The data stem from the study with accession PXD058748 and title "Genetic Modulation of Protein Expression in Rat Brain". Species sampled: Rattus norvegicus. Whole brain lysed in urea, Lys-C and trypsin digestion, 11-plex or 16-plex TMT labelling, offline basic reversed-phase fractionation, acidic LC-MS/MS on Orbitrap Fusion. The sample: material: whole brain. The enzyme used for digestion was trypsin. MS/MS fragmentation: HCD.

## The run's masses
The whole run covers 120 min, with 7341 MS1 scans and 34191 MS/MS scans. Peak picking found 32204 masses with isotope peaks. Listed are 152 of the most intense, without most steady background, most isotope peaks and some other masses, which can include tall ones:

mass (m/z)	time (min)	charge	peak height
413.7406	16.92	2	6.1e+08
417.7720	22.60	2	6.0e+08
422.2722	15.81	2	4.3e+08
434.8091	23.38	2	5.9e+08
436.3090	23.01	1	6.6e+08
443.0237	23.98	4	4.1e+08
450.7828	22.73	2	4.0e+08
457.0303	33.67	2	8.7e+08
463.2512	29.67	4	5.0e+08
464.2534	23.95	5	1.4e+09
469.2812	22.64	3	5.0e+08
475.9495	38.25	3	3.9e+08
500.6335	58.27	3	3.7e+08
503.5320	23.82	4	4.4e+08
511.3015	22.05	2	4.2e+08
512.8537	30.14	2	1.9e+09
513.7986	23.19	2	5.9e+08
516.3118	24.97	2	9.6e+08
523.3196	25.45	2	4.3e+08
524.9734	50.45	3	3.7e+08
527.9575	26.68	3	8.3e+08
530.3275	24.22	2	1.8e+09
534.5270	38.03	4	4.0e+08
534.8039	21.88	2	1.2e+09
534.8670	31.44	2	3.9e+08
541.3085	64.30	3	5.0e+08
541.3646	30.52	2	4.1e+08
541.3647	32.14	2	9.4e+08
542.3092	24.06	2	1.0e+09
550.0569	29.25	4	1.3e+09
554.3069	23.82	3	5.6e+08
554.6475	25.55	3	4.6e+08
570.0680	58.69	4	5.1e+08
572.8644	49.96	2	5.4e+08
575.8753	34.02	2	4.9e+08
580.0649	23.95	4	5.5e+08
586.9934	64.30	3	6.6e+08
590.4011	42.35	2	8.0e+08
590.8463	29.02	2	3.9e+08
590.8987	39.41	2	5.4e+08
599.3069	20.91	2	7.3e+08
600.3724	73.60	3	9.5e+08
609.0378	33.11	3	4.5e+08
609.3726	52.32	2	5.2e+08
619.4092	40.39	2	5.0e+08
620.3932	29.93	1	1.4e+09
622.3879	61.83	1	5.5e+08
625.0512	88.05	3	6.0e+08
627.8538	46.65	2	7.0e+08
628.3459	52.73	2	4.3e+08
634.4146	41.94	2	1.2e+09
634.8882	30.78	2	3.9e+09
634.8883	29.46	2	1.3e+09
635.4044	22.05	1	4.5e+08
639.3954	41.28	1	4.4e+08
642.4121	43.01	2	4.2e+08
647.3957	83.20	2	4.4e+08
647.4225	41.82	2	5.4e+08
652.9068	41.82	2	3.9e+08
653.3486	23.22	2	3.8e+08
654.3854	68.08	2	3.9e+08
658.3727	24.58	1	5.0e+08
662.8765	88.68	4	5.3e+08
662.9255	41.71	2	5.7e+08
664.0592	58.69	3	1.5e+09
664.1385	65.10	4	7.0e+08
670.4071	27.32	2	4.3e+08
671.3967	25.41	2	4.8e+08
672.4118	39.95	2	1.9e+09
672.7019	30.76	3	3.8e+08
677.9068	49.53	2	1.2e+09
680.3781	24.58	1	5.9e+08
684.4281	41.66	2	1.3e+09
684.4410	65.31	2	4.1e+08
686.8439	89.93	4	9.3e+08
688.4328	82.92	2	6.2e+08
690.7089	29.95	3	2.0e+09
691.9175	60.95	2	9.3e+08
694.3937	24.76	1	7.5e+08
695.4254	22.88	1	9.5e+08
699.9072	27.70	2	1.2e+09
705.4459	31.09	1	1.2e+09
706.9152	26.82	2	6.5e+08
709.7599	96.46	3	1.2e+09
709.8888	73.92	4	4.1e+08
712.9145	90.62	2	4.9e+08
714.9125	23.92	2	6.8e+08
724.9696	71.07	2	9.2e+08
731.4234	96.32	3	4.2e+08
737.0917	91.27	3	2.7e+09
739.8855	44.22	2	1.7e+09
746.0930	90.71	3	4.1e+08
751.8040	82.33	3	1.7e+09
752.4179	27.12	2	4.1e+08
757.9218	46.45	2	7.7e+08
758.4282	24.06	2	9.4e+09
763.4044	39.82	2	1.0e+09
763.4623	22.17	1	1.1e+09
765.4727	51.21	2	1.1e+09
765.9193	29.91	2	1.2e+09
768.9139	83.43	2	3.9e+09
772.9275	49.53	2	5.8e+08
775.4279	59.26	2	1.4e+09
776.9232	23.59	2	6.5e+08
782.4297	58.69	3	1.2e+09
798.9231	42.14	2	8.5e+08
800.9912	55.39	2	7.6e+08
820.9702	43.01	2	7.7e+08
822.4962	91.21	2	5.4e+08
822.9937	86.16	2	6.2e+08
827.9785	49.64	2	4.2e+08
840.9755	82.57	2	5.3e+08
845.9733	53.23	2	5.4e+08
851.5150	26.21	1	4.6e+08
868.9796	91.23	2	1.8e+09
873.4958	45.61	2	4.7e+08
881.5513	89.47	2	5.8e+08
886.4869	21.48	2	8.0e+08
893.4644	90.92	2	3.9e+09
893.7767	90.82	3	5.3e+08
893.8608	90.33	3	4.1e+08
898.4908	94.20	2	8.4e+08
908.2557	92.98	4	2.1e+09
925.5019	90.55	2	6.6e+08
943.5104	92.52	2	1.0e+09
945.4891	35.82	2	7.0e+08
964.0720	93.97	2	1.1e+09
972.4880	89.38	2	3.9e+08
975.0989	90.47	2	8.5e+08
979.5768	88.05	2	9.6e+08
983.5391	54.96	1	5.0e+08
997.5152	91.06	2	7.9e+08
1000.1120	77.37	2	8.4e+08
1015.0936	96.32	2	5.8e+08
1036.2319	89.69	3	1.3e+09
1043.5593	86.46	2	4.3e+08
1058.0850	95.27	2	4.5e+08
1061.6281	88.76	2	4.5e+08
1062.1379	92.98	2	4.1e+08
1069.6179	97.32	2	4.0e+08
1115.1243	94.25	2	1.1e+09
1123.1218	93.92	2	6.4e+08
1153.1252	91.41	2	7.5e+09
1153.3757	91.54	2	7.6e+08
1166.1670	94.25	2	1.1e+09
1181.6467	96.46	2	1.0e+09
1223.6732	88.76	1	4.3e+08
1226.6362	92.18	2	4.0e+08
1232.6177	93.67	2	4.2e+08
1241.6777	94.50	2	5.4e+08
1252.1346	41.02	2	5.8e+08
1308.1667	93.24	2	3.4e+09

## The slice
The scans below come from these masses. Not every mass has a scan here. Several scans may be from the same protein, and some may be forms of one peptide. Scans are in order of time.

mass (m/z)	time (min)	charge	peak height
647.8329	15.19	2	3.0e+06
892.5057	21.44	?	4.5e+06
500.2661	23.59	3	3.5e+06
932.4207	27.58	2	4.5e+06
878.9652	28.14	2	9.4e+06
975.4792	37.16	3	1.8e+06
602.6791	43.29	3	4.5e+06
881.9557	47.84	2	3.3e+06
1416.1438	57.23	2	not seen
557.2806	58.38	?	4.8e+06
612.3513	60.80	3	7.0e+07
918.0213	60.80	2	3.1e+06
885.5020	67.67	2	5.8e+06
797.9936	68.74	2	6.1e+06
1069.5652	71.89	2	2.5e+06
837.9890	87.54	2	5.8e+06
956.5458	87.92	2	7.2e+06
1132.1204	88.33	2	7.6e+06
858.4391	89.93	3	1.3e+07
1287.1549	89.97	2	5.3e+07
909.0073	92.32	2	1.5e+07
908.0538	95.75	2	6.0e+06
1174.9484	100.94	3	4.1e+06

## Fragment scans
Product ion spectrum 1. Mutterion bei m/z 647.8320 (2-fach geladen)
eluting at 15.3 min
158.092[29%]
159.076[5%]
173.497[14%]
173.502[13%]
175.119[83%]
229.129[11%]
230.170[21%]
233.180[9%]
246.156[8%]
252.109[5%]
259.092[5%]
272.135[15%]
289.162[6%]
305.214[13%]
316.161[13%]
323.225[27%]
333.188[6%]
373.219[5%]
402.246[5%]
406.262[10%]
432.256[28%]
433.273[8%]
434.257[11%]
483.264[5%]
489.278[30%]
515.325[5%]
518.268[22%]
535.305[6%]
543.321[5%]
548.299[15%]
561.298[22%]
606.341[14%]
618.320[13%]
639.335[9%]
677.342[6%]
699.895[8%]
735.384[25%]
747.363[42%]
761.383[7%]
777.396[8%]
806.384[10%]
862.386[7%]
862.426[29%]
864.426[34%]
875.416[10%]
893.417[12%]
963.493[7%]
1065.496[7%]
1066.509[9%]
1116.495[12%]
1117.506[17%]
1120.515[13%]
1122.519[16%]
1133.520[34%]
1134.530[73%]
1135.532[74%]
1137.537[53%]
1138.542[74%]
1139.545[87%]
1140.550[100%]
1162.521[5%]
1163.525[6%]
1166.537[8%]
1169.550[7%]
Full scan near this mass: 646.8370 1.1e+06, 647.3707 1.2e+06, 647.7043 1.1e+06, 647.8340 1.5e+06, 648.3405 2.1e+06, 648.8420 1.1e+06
Peak identities: y1 175.119, y3 289.162, y4 402.246, y5 489.278, y6 618.320, y7 747.363, y8 862.386, b1 433.273, b2 548.299, b3 677.342, b4 806.384, b5 893.417, y1-NH3 158.092, y3-NH3 272.135, intact tag 305.214
ID: [TMTpro]-QDEESLGGR
Probability: 0.99
Close rivals: none
From: BRCA1 interacting helicase 1 (Ints2, A0A096MJ28)
Likely interfering peptide: [TMTpro]-ETAEEVSAR, charge 2, m/z 648.34; its peaks: y2 246.156, y3 333.188, y4 432.256, b2 535.305, y5 561.298, b3 606.341, b4 735.384, y7 761.383, y8 862.426, b5 864.426, b6 963.493

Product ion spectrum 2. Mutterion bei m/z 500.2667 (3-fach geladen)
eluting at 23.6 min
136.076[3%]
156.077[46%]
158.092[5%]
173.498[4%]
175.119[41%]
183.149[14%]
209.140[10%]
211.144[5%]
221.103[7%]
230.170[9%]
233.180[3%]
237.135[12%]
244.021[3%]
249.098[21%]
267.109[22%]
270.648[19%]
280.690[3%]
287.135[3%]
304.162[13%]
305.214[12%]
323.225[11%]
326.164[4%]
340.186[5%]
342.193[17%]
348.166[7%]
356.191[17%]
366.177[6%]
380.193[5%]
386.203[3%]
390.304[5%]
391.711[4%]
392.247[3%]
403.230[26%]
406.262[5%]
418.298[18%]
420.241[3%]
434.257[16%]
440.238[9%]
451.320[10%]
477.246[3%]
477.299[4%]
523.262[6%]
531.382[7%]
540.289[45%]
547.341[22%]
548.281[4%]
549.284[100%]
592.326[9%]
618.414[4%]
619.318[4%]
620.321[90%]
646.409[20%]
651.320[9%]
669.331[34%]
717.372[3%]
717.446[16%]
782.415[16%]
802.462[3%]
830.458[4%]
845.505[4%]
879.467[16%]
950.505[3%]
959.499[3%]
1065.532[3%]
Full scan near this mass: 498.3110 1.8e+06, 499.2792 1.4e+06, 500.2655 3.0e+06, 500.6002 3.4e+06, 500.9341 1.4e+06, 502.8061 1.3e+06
Peak identities: y1 175.119, y2 304.162, y3 403.230, y4 540.289, y4++ 270.648, y5 669.331, y6 782.415, y6++ 391.711, y7 879.467, y7++ 440.238, y8 950.505, y9 1065.532, b1 434.257, b2 549.284, b3 620.321, b4 717.372, b5 830.458, b6 959.499, y1-NH3 158.092, y2-NH3 287.135, y3-NH3 386.203, y4-NH3 523.262, y5-H2O 651.320, y5-H2O++ 326.164, a1 406.262, a3 592.326, a5 802.462, int. PL-CO 183.149, int. HV-CO 209.140, int. PL 211.144, int. HV 237.135, int. EH-H2O 249.098, int. EH 267.109, int. PLE 340.186, int. EHV-H2O 348.166, int. EHV 366.177, int. LEH 380.193, int. PLEH 477.246, intact tag 305.214
ID: [TMTpro]-EDAPLEHVER
Probability: 0.99
Close rivals: none
From: Calsenilin (Kcnip3, Q9JM47)

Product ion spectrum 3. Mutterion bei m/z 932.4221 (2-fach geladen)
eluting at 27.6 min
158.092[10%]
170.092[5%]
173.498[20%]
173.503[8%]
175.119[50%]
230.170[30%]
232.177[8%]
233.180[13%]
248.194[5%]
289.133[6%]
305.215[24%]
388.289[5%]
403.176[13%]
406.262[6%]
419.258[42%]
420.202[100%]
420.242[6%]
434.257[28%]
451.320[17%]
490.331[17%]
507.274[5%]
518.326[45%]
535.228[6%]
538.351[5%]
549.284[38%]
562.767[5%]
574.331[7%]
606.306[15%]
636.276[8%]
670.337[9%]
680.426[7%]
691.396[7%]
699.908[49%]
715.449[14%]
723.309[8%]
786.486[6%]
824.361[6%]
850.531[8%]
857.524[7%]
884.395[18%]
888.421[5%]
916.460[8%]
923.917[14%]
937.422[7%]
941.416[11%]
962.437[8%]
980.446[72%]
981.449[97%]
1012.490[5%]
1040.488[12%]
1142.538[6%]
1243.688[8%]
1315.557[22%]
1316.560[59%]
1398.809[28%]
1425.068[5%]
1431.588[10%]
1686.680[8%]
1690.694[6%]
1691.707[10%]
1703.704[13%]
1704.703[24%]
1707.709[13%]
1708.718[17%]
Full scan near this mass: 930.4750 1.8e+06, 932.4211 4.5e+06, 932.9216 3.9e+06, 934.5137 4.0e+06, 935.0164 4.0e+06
Peak identities: y1 175.119, y3 420.202, y4 535.228, y5 636.276, y6 723.309, y7 824.361, y9 980.446, y12 1315.557, b1 434.257, b2 549.284, b3 606.306, b5 884.395, b6 941.416, b7 1040.488, y1-NH3 158.092, y2-NH3 289.133, y3-NH3 403.176, y9-H2O 962.437, a1 406.262, a7 1012.490, intact tag 305.215
ID: [TMTpro]-EDGYDGVTSTDNMR
Probability: 0.99
Close rivals: none
From: Transmembrane protein 106B (Tmem106b, Q6AYA5)

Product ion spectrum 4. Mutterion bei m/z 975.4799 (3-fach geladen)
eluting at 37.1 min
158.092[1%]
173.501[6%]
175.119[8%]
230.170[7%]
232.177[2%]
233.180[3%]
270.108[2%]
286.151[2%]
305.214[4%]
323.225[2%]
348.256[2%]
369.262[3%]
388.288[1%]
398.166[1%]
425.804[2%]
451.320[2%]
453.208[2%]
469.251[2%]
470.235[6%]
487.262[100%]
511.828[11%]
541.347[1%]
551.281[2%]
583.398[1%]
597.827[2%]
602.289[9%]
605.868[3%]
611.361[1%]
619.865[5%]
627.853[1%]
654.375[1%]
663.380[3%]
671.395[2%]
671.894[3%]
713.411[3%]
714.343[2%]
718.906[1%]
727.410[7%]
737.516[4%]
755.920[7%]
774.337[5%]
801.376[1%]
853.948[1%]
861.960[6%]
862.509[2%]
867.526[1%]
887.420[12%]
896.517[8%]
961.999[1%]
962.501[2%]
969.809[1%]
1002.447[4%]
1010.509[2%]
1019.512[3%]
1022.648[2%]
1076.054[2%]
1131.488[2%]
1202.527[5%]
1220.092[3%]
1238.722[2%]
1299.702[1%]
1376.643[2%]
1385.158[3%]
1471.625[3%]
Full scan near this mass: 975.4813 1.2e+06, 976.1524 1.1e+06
Peak identities: y1 175.119, y4 487.262, y5 602.289, y7 774.337, y8 887.420, y9 1002.447, y10 1131.488, y11 1202.527, y14 1471.625, b1 737.516, b1++ 369.262, b2++ 425.804, b4 1022.648, b4++ 511.828, b6 1238.722, b6++ 619.865, b7++ 663.380, b8++ 727.410, b9++ 755.920, b11++ 861.960, b13++ 961.999, b14++ 1019.512, b15++ 1076.054, y1-NH3 158.092, y2-NH3 286.151, y4-H2O 469.251, y4-NH3 470.235, b7-H2O++ 654.375, b14-H2O++ 1010.509, parent-NH3+++ 969.809, int. GPD 270.108, int. QGPD 398.166, intact tag 305.214, b13++ isotope 962.501
ID: [TMTpro]-K[TMTpro]LGDSESQGPDAEDLGDDPSQR
Probability: 0.99
Close rivals: none
From: MIA SH3 domain ER export factor 3 (Mia3, A0ABK0LMS4)

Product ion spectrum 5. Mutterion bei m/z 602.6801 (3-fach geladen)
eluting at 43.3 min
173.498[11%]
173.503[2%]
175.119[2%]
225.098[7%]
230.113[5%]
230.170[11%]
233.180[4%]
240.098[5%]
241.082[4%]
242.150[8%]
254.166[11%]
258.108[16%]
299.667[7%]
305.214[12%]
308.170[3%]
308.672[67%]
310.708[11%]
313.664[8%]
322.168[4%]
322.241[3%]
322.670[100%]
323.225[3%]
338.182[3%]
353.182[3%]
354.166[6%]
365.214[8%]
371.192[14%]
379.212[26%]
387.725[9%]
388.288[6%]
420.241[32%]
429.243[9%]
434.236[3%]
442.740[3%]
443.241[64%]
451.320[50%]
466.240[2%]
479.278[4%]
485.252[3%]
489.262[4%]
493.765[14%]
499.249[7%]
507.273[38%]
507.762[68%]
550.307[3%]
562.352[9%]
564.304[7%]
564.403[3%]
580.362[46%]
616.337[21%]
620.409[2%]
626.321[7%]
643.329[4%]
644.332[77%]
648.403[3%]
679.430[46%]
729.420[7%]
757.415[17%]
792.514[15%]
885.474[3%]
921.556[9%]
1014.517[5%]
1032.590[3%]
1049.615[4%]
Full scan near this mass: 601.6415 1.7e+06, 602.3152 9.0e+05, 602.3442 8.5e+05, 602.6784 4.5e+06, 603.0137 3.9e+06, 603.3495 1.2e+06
Peak identities: y1 451.320, y2 580.362, y3 679.430, y4 792.514, y5 921.556, y6 1049.615, b1 420.241, b2 507.273, b3 644.332, b3++ 322.670, b4 757.415, b4++ 379.212, b5 885.474, b5++ 443.241, b6 1014.517, b6++ 507.762, b7++ 564.304, y2-H2O 562.352, y6-NH3 1032.590, b2-H2O 489.262, b3-H2O 626.321, b3-H2O++ 313.664, b5-H2O++ 434.236, b6-NH3++ 499.249, a2 479.278, a3 616.337, a4 729.420, int. SH 225.098, int. QE-CO 230.113, int. QE-H2O 240.098, int. IQ 242.150, int. QE 258.108, int. SHI 338.182, int. IQE-H2O 353.182, int. IQE 371.192, int. SHIQ 466.240, intact tag 305.214
ID: [TMTpro]-DSHIQEIVEK[TMTpro]
Probability: 0.99
Close rivals: none
From: Nicotinamide-nucleotide adenylyltransferase (Nmnat3, F7F588)

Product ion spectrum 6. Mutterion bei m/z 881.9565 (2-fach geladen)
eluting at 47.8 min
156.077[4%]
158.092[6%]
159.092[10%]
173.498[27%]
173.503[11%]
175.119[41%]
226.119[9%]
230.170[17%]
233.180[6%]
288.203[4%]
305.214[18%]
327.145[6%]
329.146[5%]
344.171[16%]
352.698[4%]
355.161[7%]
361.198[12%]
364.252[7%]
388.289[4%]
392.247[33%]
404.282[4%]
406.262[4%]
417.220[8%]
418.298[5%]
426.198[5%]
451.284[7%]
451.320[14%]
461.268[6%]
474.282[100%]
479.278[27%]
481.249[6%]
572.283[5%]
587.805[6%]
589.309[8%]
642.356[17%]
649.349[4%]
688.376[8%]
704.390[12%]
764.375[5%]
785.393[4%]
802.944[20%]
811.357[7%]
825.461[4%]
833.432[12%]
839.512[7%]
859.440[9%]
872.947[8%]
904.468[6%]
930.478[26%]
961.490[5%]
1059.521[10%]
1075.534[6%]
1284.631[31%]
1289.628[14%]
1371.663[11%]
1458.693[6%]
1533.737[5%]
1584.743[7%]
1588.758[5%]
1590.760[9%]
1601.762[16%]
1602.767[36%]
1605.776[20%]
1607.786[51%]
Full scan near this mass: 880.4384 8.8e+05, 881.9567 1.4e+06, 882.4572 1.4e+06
Peak identities: y1 175.119, y2 361.198, y3 474.282, y4 589.309, y5 688.376, y7 859.440, y8 930.478, y9 1059.521, y11 1284.631, y12 1371.663, b1 392.247, b2 479.278, b4 704.390, b5 833.432, b6 904.468, b7 961.490, b8 1075.534, b10 1289.628, y1-NH3 158.092, y2-NH3 344.171, y4-NH3 572.283, y6-NH3 785.393, b2-H2O 461.268, a1 364.252, a2 451.284, parent-H2O++ 872.947, int. PQ 226.119, int. QEA 329.146, int. PQE 355.161, int. PQEA 426.198, immonium W 159.092, intact tag 305.214
ID: [TMTpro]-SSPQEAGNVDIWR
Probability: 0.99
Close rivals: none
From: Cdc42 effector protein 2 (Cdc42ep2, Q5PQP4)

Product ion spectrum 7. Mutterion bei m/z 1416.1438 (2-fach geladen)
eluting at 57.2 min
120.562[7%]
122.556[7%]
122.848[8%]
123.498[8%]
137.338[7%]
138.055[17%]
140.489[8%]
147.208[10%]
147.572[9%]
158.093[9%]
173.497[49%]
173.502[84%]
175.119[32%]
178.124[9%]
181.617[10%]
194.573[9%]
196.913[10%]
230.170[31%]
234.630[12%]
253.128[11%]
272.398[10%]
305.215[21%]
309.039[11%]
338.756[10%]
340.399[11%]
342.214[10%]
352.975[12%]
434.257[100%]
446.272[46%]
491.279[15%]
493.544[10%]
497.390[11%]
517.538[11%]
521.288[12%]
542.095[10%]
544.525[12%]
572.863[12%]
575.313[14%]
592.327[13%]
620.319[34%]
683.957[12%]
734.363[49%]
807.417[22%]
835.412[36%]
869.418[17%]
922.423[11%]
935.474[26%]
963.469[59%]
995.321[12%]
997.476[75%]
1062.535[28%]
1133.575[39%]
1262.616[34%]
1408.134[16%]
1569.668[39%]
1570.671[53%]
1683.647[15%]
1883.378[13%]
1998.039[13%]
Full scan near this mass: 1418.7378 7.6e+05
Peak identities: y1 175.119, y4 446.272, y5 575.313, y7 869.418, y8 997.476, y13 1569.668, b1 434.257, b2 491.279, b3 620.319, b4 734.363, b5 835.412, b6 963.469, b7 1062.535, b8 1133.575, b9 1262.616, y1-NH3 158.093, y3-NH3 342.214, a3 592.327, a5 807.417, a6 935.474, intact tag 305.215, y13 isotope 1570.671
ID: [TMTpro]-EGENTQVAEPEAC[Carbamidomethyl]DQMYESLAR
Probability: 0.99
Close rivals: none
From: Ubiquinol-cytochrome-c reductase complex assembly factor 2 (Uqcc2, B5DFN3)

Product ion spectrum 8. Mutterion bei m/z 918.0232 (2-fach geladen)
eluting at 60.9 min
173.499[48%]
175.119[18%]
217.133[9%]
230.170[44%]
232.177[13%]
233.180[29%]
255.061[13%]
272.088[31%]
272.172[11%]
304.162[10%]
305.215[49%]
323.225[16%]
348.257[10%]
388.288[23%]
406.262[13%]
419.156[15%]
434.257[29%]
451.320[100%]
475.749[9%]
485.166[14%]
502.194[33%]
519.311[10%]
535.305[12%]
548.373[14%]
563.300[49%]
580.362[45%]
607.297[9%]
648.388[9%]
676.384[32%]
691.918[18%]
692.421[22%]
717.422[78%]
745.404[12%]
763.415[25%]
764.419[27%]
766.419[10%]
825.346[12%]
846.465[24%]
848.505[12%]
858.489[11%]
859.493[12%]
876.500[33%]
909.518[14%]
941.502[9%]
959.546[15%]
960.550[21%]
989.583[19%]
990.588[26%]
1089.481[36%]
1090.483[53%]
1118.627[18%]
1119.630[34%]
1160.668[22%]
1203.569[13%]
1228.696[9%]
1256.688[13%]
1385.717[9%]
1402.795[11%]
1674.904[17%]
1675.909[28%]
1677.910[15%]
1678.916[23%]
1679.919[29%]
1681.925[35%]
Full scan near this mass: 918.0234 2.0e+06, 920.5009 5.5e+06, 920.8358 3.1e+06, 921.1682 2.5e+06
Peak identities: y1 451.320, y2 580.362, y3 717.422, y4 846.465, y5 959.546, b1 434.257, b2 563.300, b3 676.384, b4 763.415, b5 876.500, b6 989.583, b7 1118.627, b4-H2O 745.404, b5-H2O 858.489, a1 406.262, a2 535.305, a3 648.388, a5 848.505, parent-NH3++ 909.518, intact tag 305.215
ID: [TMTpro]-EEISLLEHEK[TMTpro]
Probability: 0.99
Close rivals: none
From: Coiled-coil domain containing 136 (Ccdc136, D4AAR7)

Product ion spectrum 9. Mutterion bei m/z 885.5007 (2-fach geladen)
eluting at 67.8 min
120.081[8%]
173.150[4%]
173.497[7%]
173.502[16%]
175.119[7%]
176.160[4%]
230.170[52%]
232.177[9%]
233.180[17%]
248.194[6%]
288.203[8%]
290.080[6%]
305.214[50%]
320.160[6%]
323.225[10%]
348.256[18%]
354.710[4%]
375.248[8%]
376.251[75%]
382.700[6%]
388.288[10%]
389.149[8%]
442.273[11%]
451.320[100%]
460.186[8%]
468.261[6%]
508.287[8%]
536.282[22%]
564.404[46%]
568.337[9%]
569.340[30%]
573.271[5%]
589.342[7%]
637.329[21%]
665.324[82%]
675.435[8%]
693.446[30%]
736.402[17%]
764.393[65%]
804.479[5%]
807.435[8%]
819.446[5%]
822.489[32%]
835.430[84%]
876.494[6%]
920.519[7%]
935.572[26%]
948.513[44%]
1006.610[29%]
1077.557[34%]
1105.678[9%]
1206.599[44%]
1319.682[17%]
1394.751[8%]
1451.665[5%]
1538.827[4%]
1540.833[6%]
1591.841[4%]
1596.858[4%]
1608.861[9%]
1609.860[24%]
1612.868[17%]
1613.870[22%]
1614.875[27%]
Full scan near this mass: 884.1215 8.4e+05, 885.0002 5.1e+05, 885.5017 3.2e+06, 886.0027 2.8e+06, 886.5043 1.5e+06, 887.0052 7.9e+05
Peak identities: y1 451.320, y2 564.404, y3 693.446, y4 822.489, y5 935.572, y6 1006.610, y7 1105.678, y9 1394.751, b1 376.251, b2 536.282, b3 665.324, b4 764.393, b5 835.430, b6 948.513, b7 1077.557, b8 1206.599, b9 1319.682, y3-H2O 675.435, y4-H2O 804.479, a1 348.256, a2 508.287, a3 637.329, a4 736.402, a5 807.435, a6 920.519, parent-H2O++ 876.494, int. C[Carbamidomethyl]E 290.080, int. C[Carbamidomethyl]EV 389.149, int. C[Carbamidomethyl]EVA 460.186, intact tag 305.214
ID: [TMTpro]-AC[Carbamidomethyl]EVALEEIK[TMTpro]
Probability: 0.99
Close rivals: none
From: Brefeldin A-inhibited guanine nucleotide-exchange protein 1 (Arfgef1, D4A631)

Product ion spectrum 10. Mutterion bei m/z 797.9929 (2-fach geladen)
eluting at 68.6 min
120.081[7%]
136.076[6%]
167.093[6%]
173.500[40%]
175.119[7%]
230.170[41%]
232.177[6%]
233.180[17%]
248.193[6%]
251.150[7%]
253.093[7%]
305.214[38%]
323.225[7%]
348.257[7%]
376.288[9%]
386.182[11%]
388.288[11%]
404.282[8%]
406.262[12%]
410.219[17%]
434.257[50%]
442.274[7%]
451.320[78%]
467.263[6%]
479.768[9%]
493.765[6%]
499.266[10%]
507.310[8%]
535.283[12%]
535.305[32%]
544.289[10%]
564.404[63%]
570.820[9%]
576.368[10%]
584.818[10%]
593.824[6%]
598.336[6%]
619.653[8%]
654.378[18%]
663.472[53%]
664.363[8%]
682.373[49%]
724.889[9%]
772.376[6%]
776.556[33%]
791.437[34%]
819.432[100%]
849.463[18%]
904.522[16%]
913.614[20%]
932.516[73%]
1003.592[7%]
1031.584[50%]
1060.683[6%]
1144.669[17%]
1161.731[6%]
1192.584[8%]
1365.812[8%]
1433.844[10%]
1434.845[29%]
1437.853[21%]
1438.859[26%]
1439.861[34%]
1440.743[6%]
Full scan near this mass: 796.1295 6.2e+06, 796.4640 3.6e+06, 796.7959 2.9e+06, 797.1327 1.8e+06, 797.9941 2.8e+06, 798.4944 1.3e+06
Peak identities: y1 451.320, y2 564.404, y3 663.472, y4 776.556, y5 913.614, y6 1060.683, y7 1161.731, b1 434.257, b2 535.305, b3 682.373, b4 819.432, b4++ 410.219, b5 932.516, b6 1031.584, b7 1144.669, b3-H2O 664.363, a1 406.262, a2 507.310, a3 654.378, a4 791.437, a5 904.522, a6 1003.592, int. HL 251.150, int. TFH 386.182, int. TFHL 499.266, immonium F 120.081, intact tag 305.214
ID: [TMTpro]-ETFHLVLK[TMTpro]
Probability: 0.99
Close rivals: none
From: Adaptor related protein complex 3 subunit sigma 2 (Ap3s2, A0A0G2K302)

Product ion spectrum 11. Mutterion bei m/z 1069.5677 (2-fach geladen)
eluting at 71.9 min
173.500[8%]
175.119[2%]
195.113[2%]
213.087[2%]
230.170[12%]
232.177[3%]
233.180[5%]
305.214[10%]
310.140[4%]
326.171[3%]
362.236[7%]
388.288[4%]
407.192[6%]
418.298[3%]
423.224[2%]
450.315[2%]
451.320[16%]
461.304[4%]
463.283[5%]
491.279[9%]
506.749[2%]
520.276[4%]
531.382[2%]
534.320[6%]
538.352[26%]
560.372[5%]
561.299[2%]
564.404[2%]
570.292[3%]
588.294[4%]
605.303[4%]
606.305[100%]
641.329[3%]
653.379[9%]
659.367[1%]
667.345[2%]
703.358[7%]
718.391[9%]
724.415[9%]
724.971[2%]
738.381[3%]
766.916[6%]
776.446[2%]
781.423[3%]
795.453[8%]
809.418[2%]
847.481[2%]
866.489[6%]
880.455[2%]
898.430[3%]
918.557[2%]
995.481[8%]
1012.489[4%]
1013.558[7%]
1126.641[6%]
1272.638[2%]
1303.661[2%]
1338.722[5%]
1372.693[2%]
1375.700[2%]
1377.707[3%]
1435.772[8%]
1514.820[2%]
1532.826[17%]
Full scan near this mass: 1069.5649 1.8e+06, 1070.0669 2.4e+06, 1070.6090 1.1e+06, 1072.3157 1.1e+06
Peak identities: y1 451.320, y2 538.352, y3 653.379, y4 724.415, y5 795.453, y6 866.489, y7 1013.558, y8 1126.641, y10 1338.722, y11 1435.772, y11++ 718.391, y12 1532.826, y12++ 766.916, b1 362.236, b2 491.279, b3 606.305, b4 703.358, b7 1012.489, b9 1272.638, y12-H2O 1514.820, b3-H2O 588.294, a2 463.283, int. PP 195.113, int. DP 213.087, int. DPP 310.140, int. PDI 326.171, int. DPPP 407.192, int. PPDI 423.224, int. PPPDI 520.276, int. PPDIF 570.292, int. PPDIFA 641.329, int. PPPDIF 667.345, intact tag 305.214
ID: [TMTpro]-GEDPPPDIFAAADSK[TMTpro]
Probability: 0.99
Close rivals: none
From: AT-rich interaction domain 1A (Arid1a, D4A3E3)

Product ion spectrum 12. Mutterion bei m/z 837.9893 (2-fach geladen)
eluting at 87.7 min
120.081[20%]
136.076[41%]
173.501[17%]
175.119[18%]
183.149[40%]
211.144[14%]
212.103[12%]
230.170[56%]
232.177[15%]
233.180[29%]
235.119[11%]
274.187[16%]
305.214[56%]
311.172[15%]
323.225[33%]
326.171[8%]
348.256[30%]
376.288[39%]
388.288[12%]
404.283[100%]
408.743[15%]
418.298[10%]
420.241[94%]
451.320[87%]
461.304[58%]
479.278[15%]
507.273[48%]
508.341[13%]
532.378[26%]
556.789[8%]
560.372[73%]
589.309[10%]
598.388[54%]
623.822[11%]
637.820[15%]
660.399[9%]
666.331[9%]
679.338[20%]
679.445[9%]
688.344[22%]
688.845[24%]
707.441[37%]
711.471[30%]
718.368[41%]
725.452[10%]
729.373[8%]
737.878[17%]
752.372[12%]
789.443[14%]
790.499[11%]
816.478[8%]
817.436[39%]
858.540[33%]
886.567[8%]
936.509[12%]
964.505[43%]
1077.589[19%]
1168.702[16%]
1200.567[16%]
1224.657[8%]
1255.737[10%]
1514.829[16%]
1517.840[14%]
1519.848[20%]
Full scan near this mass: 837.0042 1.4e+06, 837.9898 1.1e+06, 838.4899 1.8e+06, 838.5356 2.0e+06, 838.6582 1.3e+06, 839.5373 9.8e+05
Peak identities: y1 451.320, y2 598.388, y3 711.471, y4 858.540, y7 1168.702, y8 1255.737, b1 420.241, b2 507.273, b4 718.368, b5 817.436, b6 964.505, b7 1077.589, b8 1224.657, a2 479.278, a5 789.443, a6 936.509, int. PNV 311.172, immonium F 120.081, intact tag 305.214
ID: [TMTpro]-DSPNVFLFK[TMTpro]
Probability: 0.99
Close rivals: none
From: Cannabinoid receptor 1 (Cnr1, P20272)

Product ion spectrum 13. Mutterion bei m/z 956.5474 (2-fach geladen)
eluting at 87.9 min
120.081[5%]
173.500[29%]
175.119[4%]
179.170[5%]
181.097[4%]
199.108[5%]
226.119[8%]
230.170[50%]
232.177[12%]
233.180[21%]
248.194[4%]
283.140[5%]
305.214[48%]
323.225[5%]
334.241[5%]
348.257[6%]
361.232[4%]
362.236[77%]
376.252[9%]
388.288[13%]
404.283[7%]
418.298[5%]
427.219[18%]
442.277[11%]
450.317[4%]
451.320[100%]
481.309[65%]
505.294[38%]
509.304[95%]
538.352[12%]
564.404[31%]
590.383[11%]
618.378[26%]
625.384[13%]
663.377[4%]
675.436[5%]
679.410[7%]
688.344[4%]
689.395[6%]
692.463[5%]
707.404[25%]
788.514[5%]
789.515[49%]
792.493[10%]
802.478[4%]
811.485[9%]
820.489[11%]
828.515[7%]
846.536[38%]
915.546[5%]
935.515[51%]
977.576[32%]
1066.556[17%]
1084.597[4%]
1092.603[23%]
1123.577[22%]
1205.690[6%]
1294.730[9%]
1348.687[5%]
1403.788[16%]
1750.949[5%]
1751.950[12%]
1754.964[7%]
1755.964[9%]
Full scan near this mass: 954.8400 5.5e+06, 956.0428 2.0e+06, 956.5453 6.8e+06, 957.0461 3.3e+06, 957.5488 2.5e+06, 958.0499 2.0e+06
Peak identities: y1 451.320, y2 564.404, y3 692.463, y4 789.515, y5 846.536, y6 977.576, y7 1092.603, y8 1205.690, y10 1403.788, b1 362.236, b2 509.304, b4 707.404, b5 820.489, b6 935.515, b7 1066.556, b8 1123.577, b10 1348.687, y3-NH3 675.436, b4-H2O 689.395, b5-H2O 802.478, a1 334.241, a2 481.309, a4 679.410, a5 792.493, int. PT-H2O 181.097, int. PT 199.108, int. PQ 226.119, int. GPQ 283.140, int. PTID 427.219, immonium F 120.081, intact tag 305.214
ID: [TMTpro]-GFPTIDMGPQLK[TMTpro]
Probability: 0.99
Close rivals: none
From: protein-tyrosine-phosphatase (Ptprd, A0ABK0LD14)

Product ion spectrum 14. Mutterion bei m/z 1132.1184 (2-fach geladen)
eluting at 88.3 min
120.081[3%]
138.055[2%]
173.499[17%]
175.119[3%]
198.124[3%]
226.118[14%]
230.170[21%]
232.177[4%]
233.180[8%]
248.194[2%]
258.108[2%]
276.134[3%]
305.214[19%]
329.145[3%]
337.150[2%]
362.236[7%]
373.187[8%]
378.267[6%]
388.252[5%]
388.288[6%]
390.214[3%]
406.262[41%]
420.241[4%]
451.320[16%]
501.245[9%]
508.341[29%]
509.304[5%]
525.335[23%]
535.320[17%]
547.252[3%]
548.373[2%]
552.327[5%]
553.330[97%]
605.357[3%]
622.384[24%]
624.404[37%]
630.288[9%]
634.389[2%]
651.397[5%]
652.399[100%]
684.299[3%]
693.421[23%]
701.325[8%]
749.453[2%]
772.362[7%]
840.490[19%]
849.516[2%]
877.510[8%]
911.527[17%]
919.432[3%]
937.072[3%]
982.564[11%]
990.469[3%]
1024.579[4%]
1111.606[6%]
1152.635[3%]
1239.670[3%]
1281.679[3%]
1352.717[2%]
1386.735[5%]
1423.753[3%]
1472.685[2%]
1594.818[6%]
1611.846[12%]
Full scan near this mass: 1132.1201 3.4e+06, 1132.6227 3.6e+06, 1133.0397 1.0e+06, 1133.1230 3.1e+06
Peak identities: y1 451.320, y2 508.341, y3 622.384, y4 693.421, y5 840.490, y6 911.527, y7 982.564, y8 1111.606, y9 1239.670, y10 1386.735, y12 1611.846, b1 406.262, b2 553.330, b3 652.399, b4 749.453, b5 877.510, b6 1024.579, b7 1152.635, b8 1281.679, b9 1352.717, b10 1423.753, y3-NH3 605.357, y12-NH3 1594.818, b2-H2O 535.320, b3-H2O 634.389, a1 378.267, a2 525.335, a3 624.404, a5 849.516, int. PQ-CO 198.124, int. PQ 226.118, int. QE 258.108, int. QF 276.134, int. QEA 329.145, int. PQF 373.187, int. PQFQ 501.245, int. PQFQE 630.288, int. PQFQEA 701.325, immonium F 120.081, intact tag 305.214
ID: [TMTpro]-TFVPQFQEAAFANGK[TMTpro]
Probability: 0.99
Close rivals: none
From: BRISC and BRCA1-A complex member 2 (Babam2, Q6P7Q1)

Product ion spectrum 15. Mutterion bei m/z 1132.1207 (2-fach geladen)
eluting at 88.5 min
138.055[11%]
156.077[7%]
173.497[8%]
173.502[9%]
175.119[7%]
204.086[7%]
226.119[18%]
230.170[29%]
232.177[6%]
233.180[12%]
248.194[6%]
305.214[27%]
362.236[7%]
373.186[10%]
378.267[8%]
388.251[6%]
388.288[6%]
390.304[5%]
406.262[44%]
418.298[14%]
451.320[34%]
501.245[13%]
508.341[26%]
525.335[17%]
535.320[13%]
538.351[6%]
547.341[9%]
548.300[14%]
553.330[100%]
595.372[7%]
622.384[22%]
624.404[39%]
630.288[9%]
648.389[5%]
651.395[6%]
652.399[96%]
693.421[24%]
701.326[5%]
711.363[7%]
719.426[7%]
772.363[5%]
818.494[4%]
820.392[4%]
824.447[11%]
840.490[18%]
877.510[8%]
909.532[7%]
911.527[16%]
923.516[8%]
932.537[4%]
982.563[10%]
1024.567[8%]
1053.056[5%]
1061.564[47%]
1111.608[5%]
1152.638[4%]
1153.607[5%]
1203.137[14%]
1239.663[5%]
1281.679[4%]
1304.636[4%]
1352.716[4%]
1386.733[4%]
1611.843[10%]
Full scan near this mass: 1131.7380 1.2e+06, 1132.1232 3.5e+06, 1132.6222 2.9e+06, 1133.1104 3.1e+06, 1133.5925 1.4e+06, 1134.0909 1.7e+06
Same precursor as scan 14 and at about the same time. Recurring here: that scan's y4, y5, y6, y7, y8, y9, y10 and y12.
Peak identities: y1 451.320, y2 508.341, y3 622.384, y4 693.421, y5 840.490, y6 911.527, y7 982.563, y8 1111.608, y9 1239.663, y10 1386.733, y12 1611.843, b1 406.262, b2 553.330, b3 652.399, b5 877.510, b7 1152.638, b8 1281.679, b9 1352.716, b2-H2O 535.320, a1 378.267, a2 525.335, a3 624.404, int. PQ 226.119, int. PQF 373.186, int. PQFQ 501.245, int. PQFQE 630.288, int. PQFQEA 701.326, intact tag 305.214
ID: [TMTpro]-TFVPQFQEAAFANGK[TMTpro]
Probability: 0.99
Close rivals: none
From: BRISC and BRCA1-A complex member 2 (Babam2, Q6P7Q1)

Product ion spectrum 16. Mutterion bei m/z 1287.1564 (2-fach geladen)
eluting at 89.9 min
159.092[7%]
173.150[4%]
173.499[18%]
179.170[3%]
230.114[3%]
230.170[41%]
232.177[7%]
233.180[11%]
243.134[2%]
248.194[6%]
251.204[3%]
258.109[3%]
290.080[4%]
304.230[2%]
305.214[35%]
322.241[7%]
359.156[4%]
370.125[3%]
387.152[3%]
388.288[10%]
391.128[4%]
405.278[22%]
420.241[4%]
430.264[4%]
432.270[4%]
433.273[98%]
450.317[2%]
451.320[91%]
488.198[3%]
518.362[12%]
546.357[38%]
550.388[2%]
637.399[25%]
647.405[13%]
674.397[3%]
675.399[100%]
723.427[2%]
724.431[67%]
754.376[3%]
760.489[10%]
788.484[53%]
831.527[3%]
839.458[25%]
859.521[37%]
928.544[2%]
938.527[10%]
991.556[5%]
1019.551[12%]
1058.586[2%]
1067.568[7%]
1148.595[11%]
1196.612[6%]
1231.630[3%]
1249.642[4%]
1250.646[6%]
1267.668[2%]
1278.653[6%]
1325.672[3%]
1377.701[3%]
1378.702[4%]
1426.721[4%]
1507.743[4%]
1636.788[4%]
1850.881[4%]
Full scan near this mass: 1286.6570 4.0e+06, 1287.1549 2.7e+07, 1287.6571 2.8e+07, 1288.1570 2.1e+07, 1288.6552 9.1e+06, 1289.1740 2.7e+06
Peak identities: y1 451.320, y2 637.399, y3 724.431, y4 839.458, y5 938.527, y6 1067.568, y7 1196.612, b1 433.273, b2 546.357, b3 675.399, b4 788.484, b5 859.521, b6 1019.551, b7 1148.595, b8 1249.642, b9 1377.701, b8-H2O 1231.630, a1 405.278, a2 518.362, a3 647.405, a4 760.489, a5 831.527, a6 991.556, parent-NH3++ 1278.653, int. TQ 230.114, int. LE 243.134, int. QE 258.109, int. C[Carbamidomethyl]E 290.080, int. ETQ 359.156, int. QEE 387.152, int. C[Carbamidomethyl]ET 391.128, int. ETQE 488.198, immonium W 159.092, intact tag 305.214, b8 isotope 1250.646, b9 isotope 1378.702
ID: [TMTpro]-QLELAC[Carbamidomethyl]ETQEEVDSWK[TMTpro]
Probability: 0.99
Close rivals: none
From: Dynamin-1 (Dnm1, P21575)

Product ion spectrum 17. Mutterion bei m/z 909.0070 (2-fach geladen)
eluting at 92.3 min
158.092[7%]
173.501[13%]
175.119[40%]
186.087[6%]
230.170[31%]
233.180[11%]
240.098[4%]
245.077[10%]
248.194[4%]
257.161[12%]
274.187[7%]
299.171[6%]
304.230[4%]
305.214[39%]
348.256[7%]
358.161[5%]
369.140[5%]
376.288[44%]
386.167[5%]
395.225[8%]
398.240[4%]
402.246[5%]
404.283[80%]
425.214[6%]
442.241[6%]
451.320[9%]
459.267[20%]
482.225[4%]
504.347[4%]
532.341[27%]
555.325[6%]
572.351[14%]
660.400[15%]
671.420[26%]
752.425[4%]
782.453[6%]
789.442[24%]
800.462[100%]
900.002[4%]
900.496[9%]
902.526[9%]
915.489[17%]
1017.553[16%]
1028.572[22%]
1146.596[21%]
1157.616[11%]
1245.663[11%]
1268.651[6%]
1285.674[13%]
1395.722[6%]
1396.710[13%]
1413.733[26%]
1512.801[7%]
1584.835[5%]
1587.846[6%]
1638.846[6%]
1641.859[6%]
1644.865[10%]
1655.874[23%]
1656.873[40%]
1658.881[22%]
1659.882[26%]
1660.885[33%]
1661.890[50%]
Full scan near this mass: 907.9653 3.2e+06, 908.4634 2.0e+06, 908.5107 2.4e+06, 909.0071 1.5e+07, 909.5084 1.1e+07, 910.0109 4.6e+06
Peak identities: y1 175.119, y2 274.187, y3 402.246, y4 459.267, y5 572.351, y6 671.420, y7 800.462, y8 915.489, y9 1028.572, y10 1157.616, y11 1285.674, y12 1413.733, b1 404.283, b2 532.341, b3 660.400, b4 789.442, b5 902.526, b6 1017.553, b7 1146.596, b8 1245.663, y1-NH3 158.092, y2-NH3 257.161, y4-NH3 442.241, y5-NH3 555.325, y7-H2O 782.453, y11-NH3 1268.651, y12-H2O 1395.722, y12-NH3 1396.710, a1 376.288, a2 504.347, parent-H2O++ 900.002, parent-NH3++ 900.496, int. GQ 186.087, int. DE 245.077, int. IGQ 299.171, int. EID 358.161, int. QQE 386.167, int. VIGQ 398.240, intact tag 305.214
ID: [TMTpro]-VQQEIDEVIGQVR
Probability: 0.99
Close rivals: none
From: Cytochrome P450 2D1 (Cyp2d1, P10633) (or a close relative)

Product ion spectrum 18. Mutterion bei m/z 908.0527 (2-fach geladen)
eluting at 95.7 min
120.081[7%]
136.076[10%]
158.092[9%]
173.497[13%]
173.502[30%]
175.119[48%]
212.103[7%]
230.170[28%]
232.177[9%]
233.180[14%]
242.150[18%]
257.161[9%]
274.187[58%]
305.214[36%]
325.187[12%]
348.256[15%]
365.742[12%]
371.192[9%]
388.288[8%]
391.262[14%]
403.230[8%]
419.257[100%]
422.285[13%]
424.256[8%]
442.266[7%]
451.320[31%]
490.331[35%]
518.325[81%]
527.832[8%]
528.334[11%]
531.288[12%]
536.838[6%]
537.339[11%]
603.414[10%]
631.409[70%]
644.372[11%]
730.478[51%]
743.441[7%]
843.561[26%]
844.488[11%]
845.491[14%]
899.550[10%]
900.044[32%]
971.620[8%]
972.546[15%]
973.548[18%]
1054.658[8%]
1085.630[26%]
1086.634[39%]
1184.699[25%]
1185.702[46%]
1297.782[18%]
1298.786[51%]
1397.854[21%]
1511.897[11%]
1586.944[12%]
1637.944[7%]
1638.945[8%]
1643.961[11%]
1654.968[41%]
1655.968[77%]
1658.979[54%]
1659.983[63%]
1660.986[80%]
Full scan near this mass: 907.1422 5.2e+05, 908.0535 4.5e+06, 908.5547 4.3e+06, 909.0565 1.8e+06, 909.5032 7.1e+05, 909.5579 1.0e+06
Peak identities: y1 175.119, y2 274.187, y3 403.230, y4 531.288, y5 644.372, y6 743.441, y7 844.488, y8 972.546, y9 1085.630, y10 1184.699, y11 1297.782, b1 419.257, b2 518.325, b3 631.409, b4 730.478, b5 843.561, b6 971.620, y1-NH3 158.092, y2-NH3 257.161, b7-H2O 1054.658, a1 391.262, a2 490.331, a3 603.414, int. LQ 242.150, int. LQE 371.192, int. VLQT 442.266, intact tag 305.214, y8 isotope 973.548
ID: [TMTpro]-NVIVLQTVLQEVR
Probability: 0.99
Close rivals: none
From: DIS3 homolog, exosome endoribonuclease and 3'-5' exoribonuclease (Dis3, F7EPZ4)

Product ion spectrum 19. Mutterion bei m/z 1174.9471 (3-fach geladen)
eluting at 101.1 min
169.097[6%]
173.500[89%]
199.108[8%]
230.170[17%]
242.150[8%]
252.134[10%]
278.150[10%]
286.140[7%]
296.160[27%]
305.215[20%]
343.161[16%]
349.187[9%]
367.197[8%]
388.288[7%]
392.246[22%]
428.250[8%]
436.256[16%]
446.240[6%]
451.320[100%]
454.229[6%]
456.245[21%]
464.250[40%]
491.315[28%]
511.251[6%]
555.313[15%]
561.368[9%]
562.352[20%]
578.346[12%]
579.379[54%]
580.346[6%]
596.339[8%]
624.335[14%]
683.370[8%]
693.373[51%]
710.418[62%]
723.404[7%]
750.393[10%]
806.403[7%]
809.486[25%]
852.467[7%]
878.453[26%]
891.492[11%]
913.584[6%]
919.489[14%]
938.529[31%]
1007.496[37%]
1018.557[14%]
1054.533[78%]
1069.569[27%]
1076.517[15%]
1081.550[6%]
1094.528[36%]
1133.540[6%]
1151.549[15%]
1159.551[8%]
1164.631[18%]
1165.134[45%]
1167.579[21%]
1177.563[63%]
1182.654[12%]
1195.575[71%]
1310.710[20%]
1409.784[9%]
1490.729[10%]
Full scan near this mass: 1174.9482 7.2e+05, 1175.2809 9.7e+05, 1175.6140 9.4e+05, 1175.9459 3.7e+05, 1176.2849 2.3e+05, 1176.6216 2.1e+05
Peak identities: y1 451.320, y2 579.379, y3 710.418, y4 809.486, y5 938.529, y6 1069.569, y7 1182.654, y9 1310.710, y10 1409.784, y20++ 1164.631, b1 392.246, b2 491.315, b3 578.346, b4 693.373, b5 750.393, b6 878.453, b7 1007.496, b8 1094.528, b9 1195.575, b12 1490.729, y2-H2O 561.368, y2-NH3 562.352, b8-H2O 1076.517, b9-H2O 1177.563, a9 1167.579, int. PA 169.097, int. TP 199.108, int. GAL 242.150, int. TPP-H2O 278.150, int. STP 286.140, int. TPP 296.160, int. PTSG 343.161, int. PTPA 367.197, int. PAPTS 454.229, int. PTSGI 456.245, int. PPTPA 464.250, int. PAPTSG 511.251, int. PTSGIV 555.313, intact tag 305.215, y20++ isotope 1165.134
ID: [TMTpro]-SVSDGQESTPPTPAPTSGIVGALMEVMQK[TMTpro]
Probability: 0.99
Close rivals: none
From: Actin nucleation-promoting factor WASL (Wasl, O08816)

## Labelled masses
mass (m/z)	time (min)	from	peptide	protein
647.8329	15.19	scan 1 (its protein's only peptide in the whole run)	[TMTpro]-QDEESLGGR	Ints2 (rests on one peptide)
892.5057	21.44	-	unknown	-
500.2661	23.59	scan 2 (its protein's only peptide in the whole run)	[TMTpro]-EDAPLEHVER	Kcnip3 (rests on one peptide)
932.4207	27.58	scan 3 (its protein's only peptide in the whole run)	[TMTpro]-EDGYDGVTSTDNMR	Tmem106b (rests on one peptide)
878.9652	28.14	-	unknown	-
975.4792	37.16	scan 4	[TMTpro]-K[TMTpro]LGDSESQGPDAEDLGDDPSQR	Mia3
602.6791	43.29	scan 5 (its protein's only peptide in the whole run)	[TMTpro]-DSHIQEIVEK[TMTpro]	Nmnat3 (rests on one peptide)
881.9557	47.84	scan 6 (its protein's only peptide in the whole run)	[TMTpro]-SSPQEAGNVDIWR	Cdc42ep2 (rests on one peptide)
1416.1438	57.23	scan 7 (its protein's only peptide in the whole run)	[TMTpro]-EGENTQVAEPEAC[Carbamidomethyl]DQMYESLAR	Uqcc2 (rests on one peptide)
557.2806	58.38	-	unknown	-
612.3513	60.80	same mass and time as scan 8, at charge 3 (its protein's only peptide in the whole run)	[TMTpro]-EEISLLEHEK[TMTpro]	Ccdc136 (rests on one peptide)
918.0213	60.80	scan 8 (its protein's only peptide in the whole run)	[TMTpro]-EEISLLEHEK[TMTpro]	Ccdc136 (rests on one peptide)
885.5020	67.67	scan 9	[TMTpro]-AC[Carbamidomethyl]EVALEEIK[TMTpro]	Arfgef1
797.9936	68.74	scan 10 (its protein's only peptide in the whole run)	[TMTpro]-ETFHLVLK[TMTpro]	Ap3s2 (rests on one peptide)
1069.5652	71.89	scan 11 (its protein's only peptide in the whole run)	[TMTpro]-GEDPPPDIFAAADSK[TMTpro]	Arid1a (rests on one peptide)
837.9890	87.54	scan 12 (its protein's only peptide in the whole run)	[TMTpro]-DSPNVFLFK[TMTpro]	Cnr1 (rests on one peptide)
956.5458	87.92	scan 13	[TMTpro]-GFPTIDMGPQLK[TMTpro]	Ptprd
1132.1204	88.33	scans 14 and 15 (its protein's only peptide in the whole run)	[TMTpro]-TFVPQFQEAAFANGK[TMTpro]	Babam2 (rests on one peptide)
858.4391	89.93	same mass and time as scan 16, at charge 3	[TMTpro]-QLELAC[Carbamidomethyl]ETQEEVDSWK[TMTpro]	Dnm1
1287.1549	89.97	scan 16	[TMTpro]-QLELAC[Carbamidomethyl]ETQEEVDSWK[TMTpro]	Dnm1
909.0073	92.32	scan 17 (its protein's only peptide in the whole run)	[TMTpro]-VQQEIDEVIGQVR	Cyp2d1 (or a close relative) (rests on one peptide)
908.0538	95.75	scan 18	[TMTpro]-NVIVLQTVLQEVR	Dis3
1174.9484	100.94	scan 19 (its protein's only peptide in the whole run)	[TMTpro]-SVSDGQESTPPTPAPTSGIVGALMEVMQK[TMTpro]	Wasl (rests on one peptide)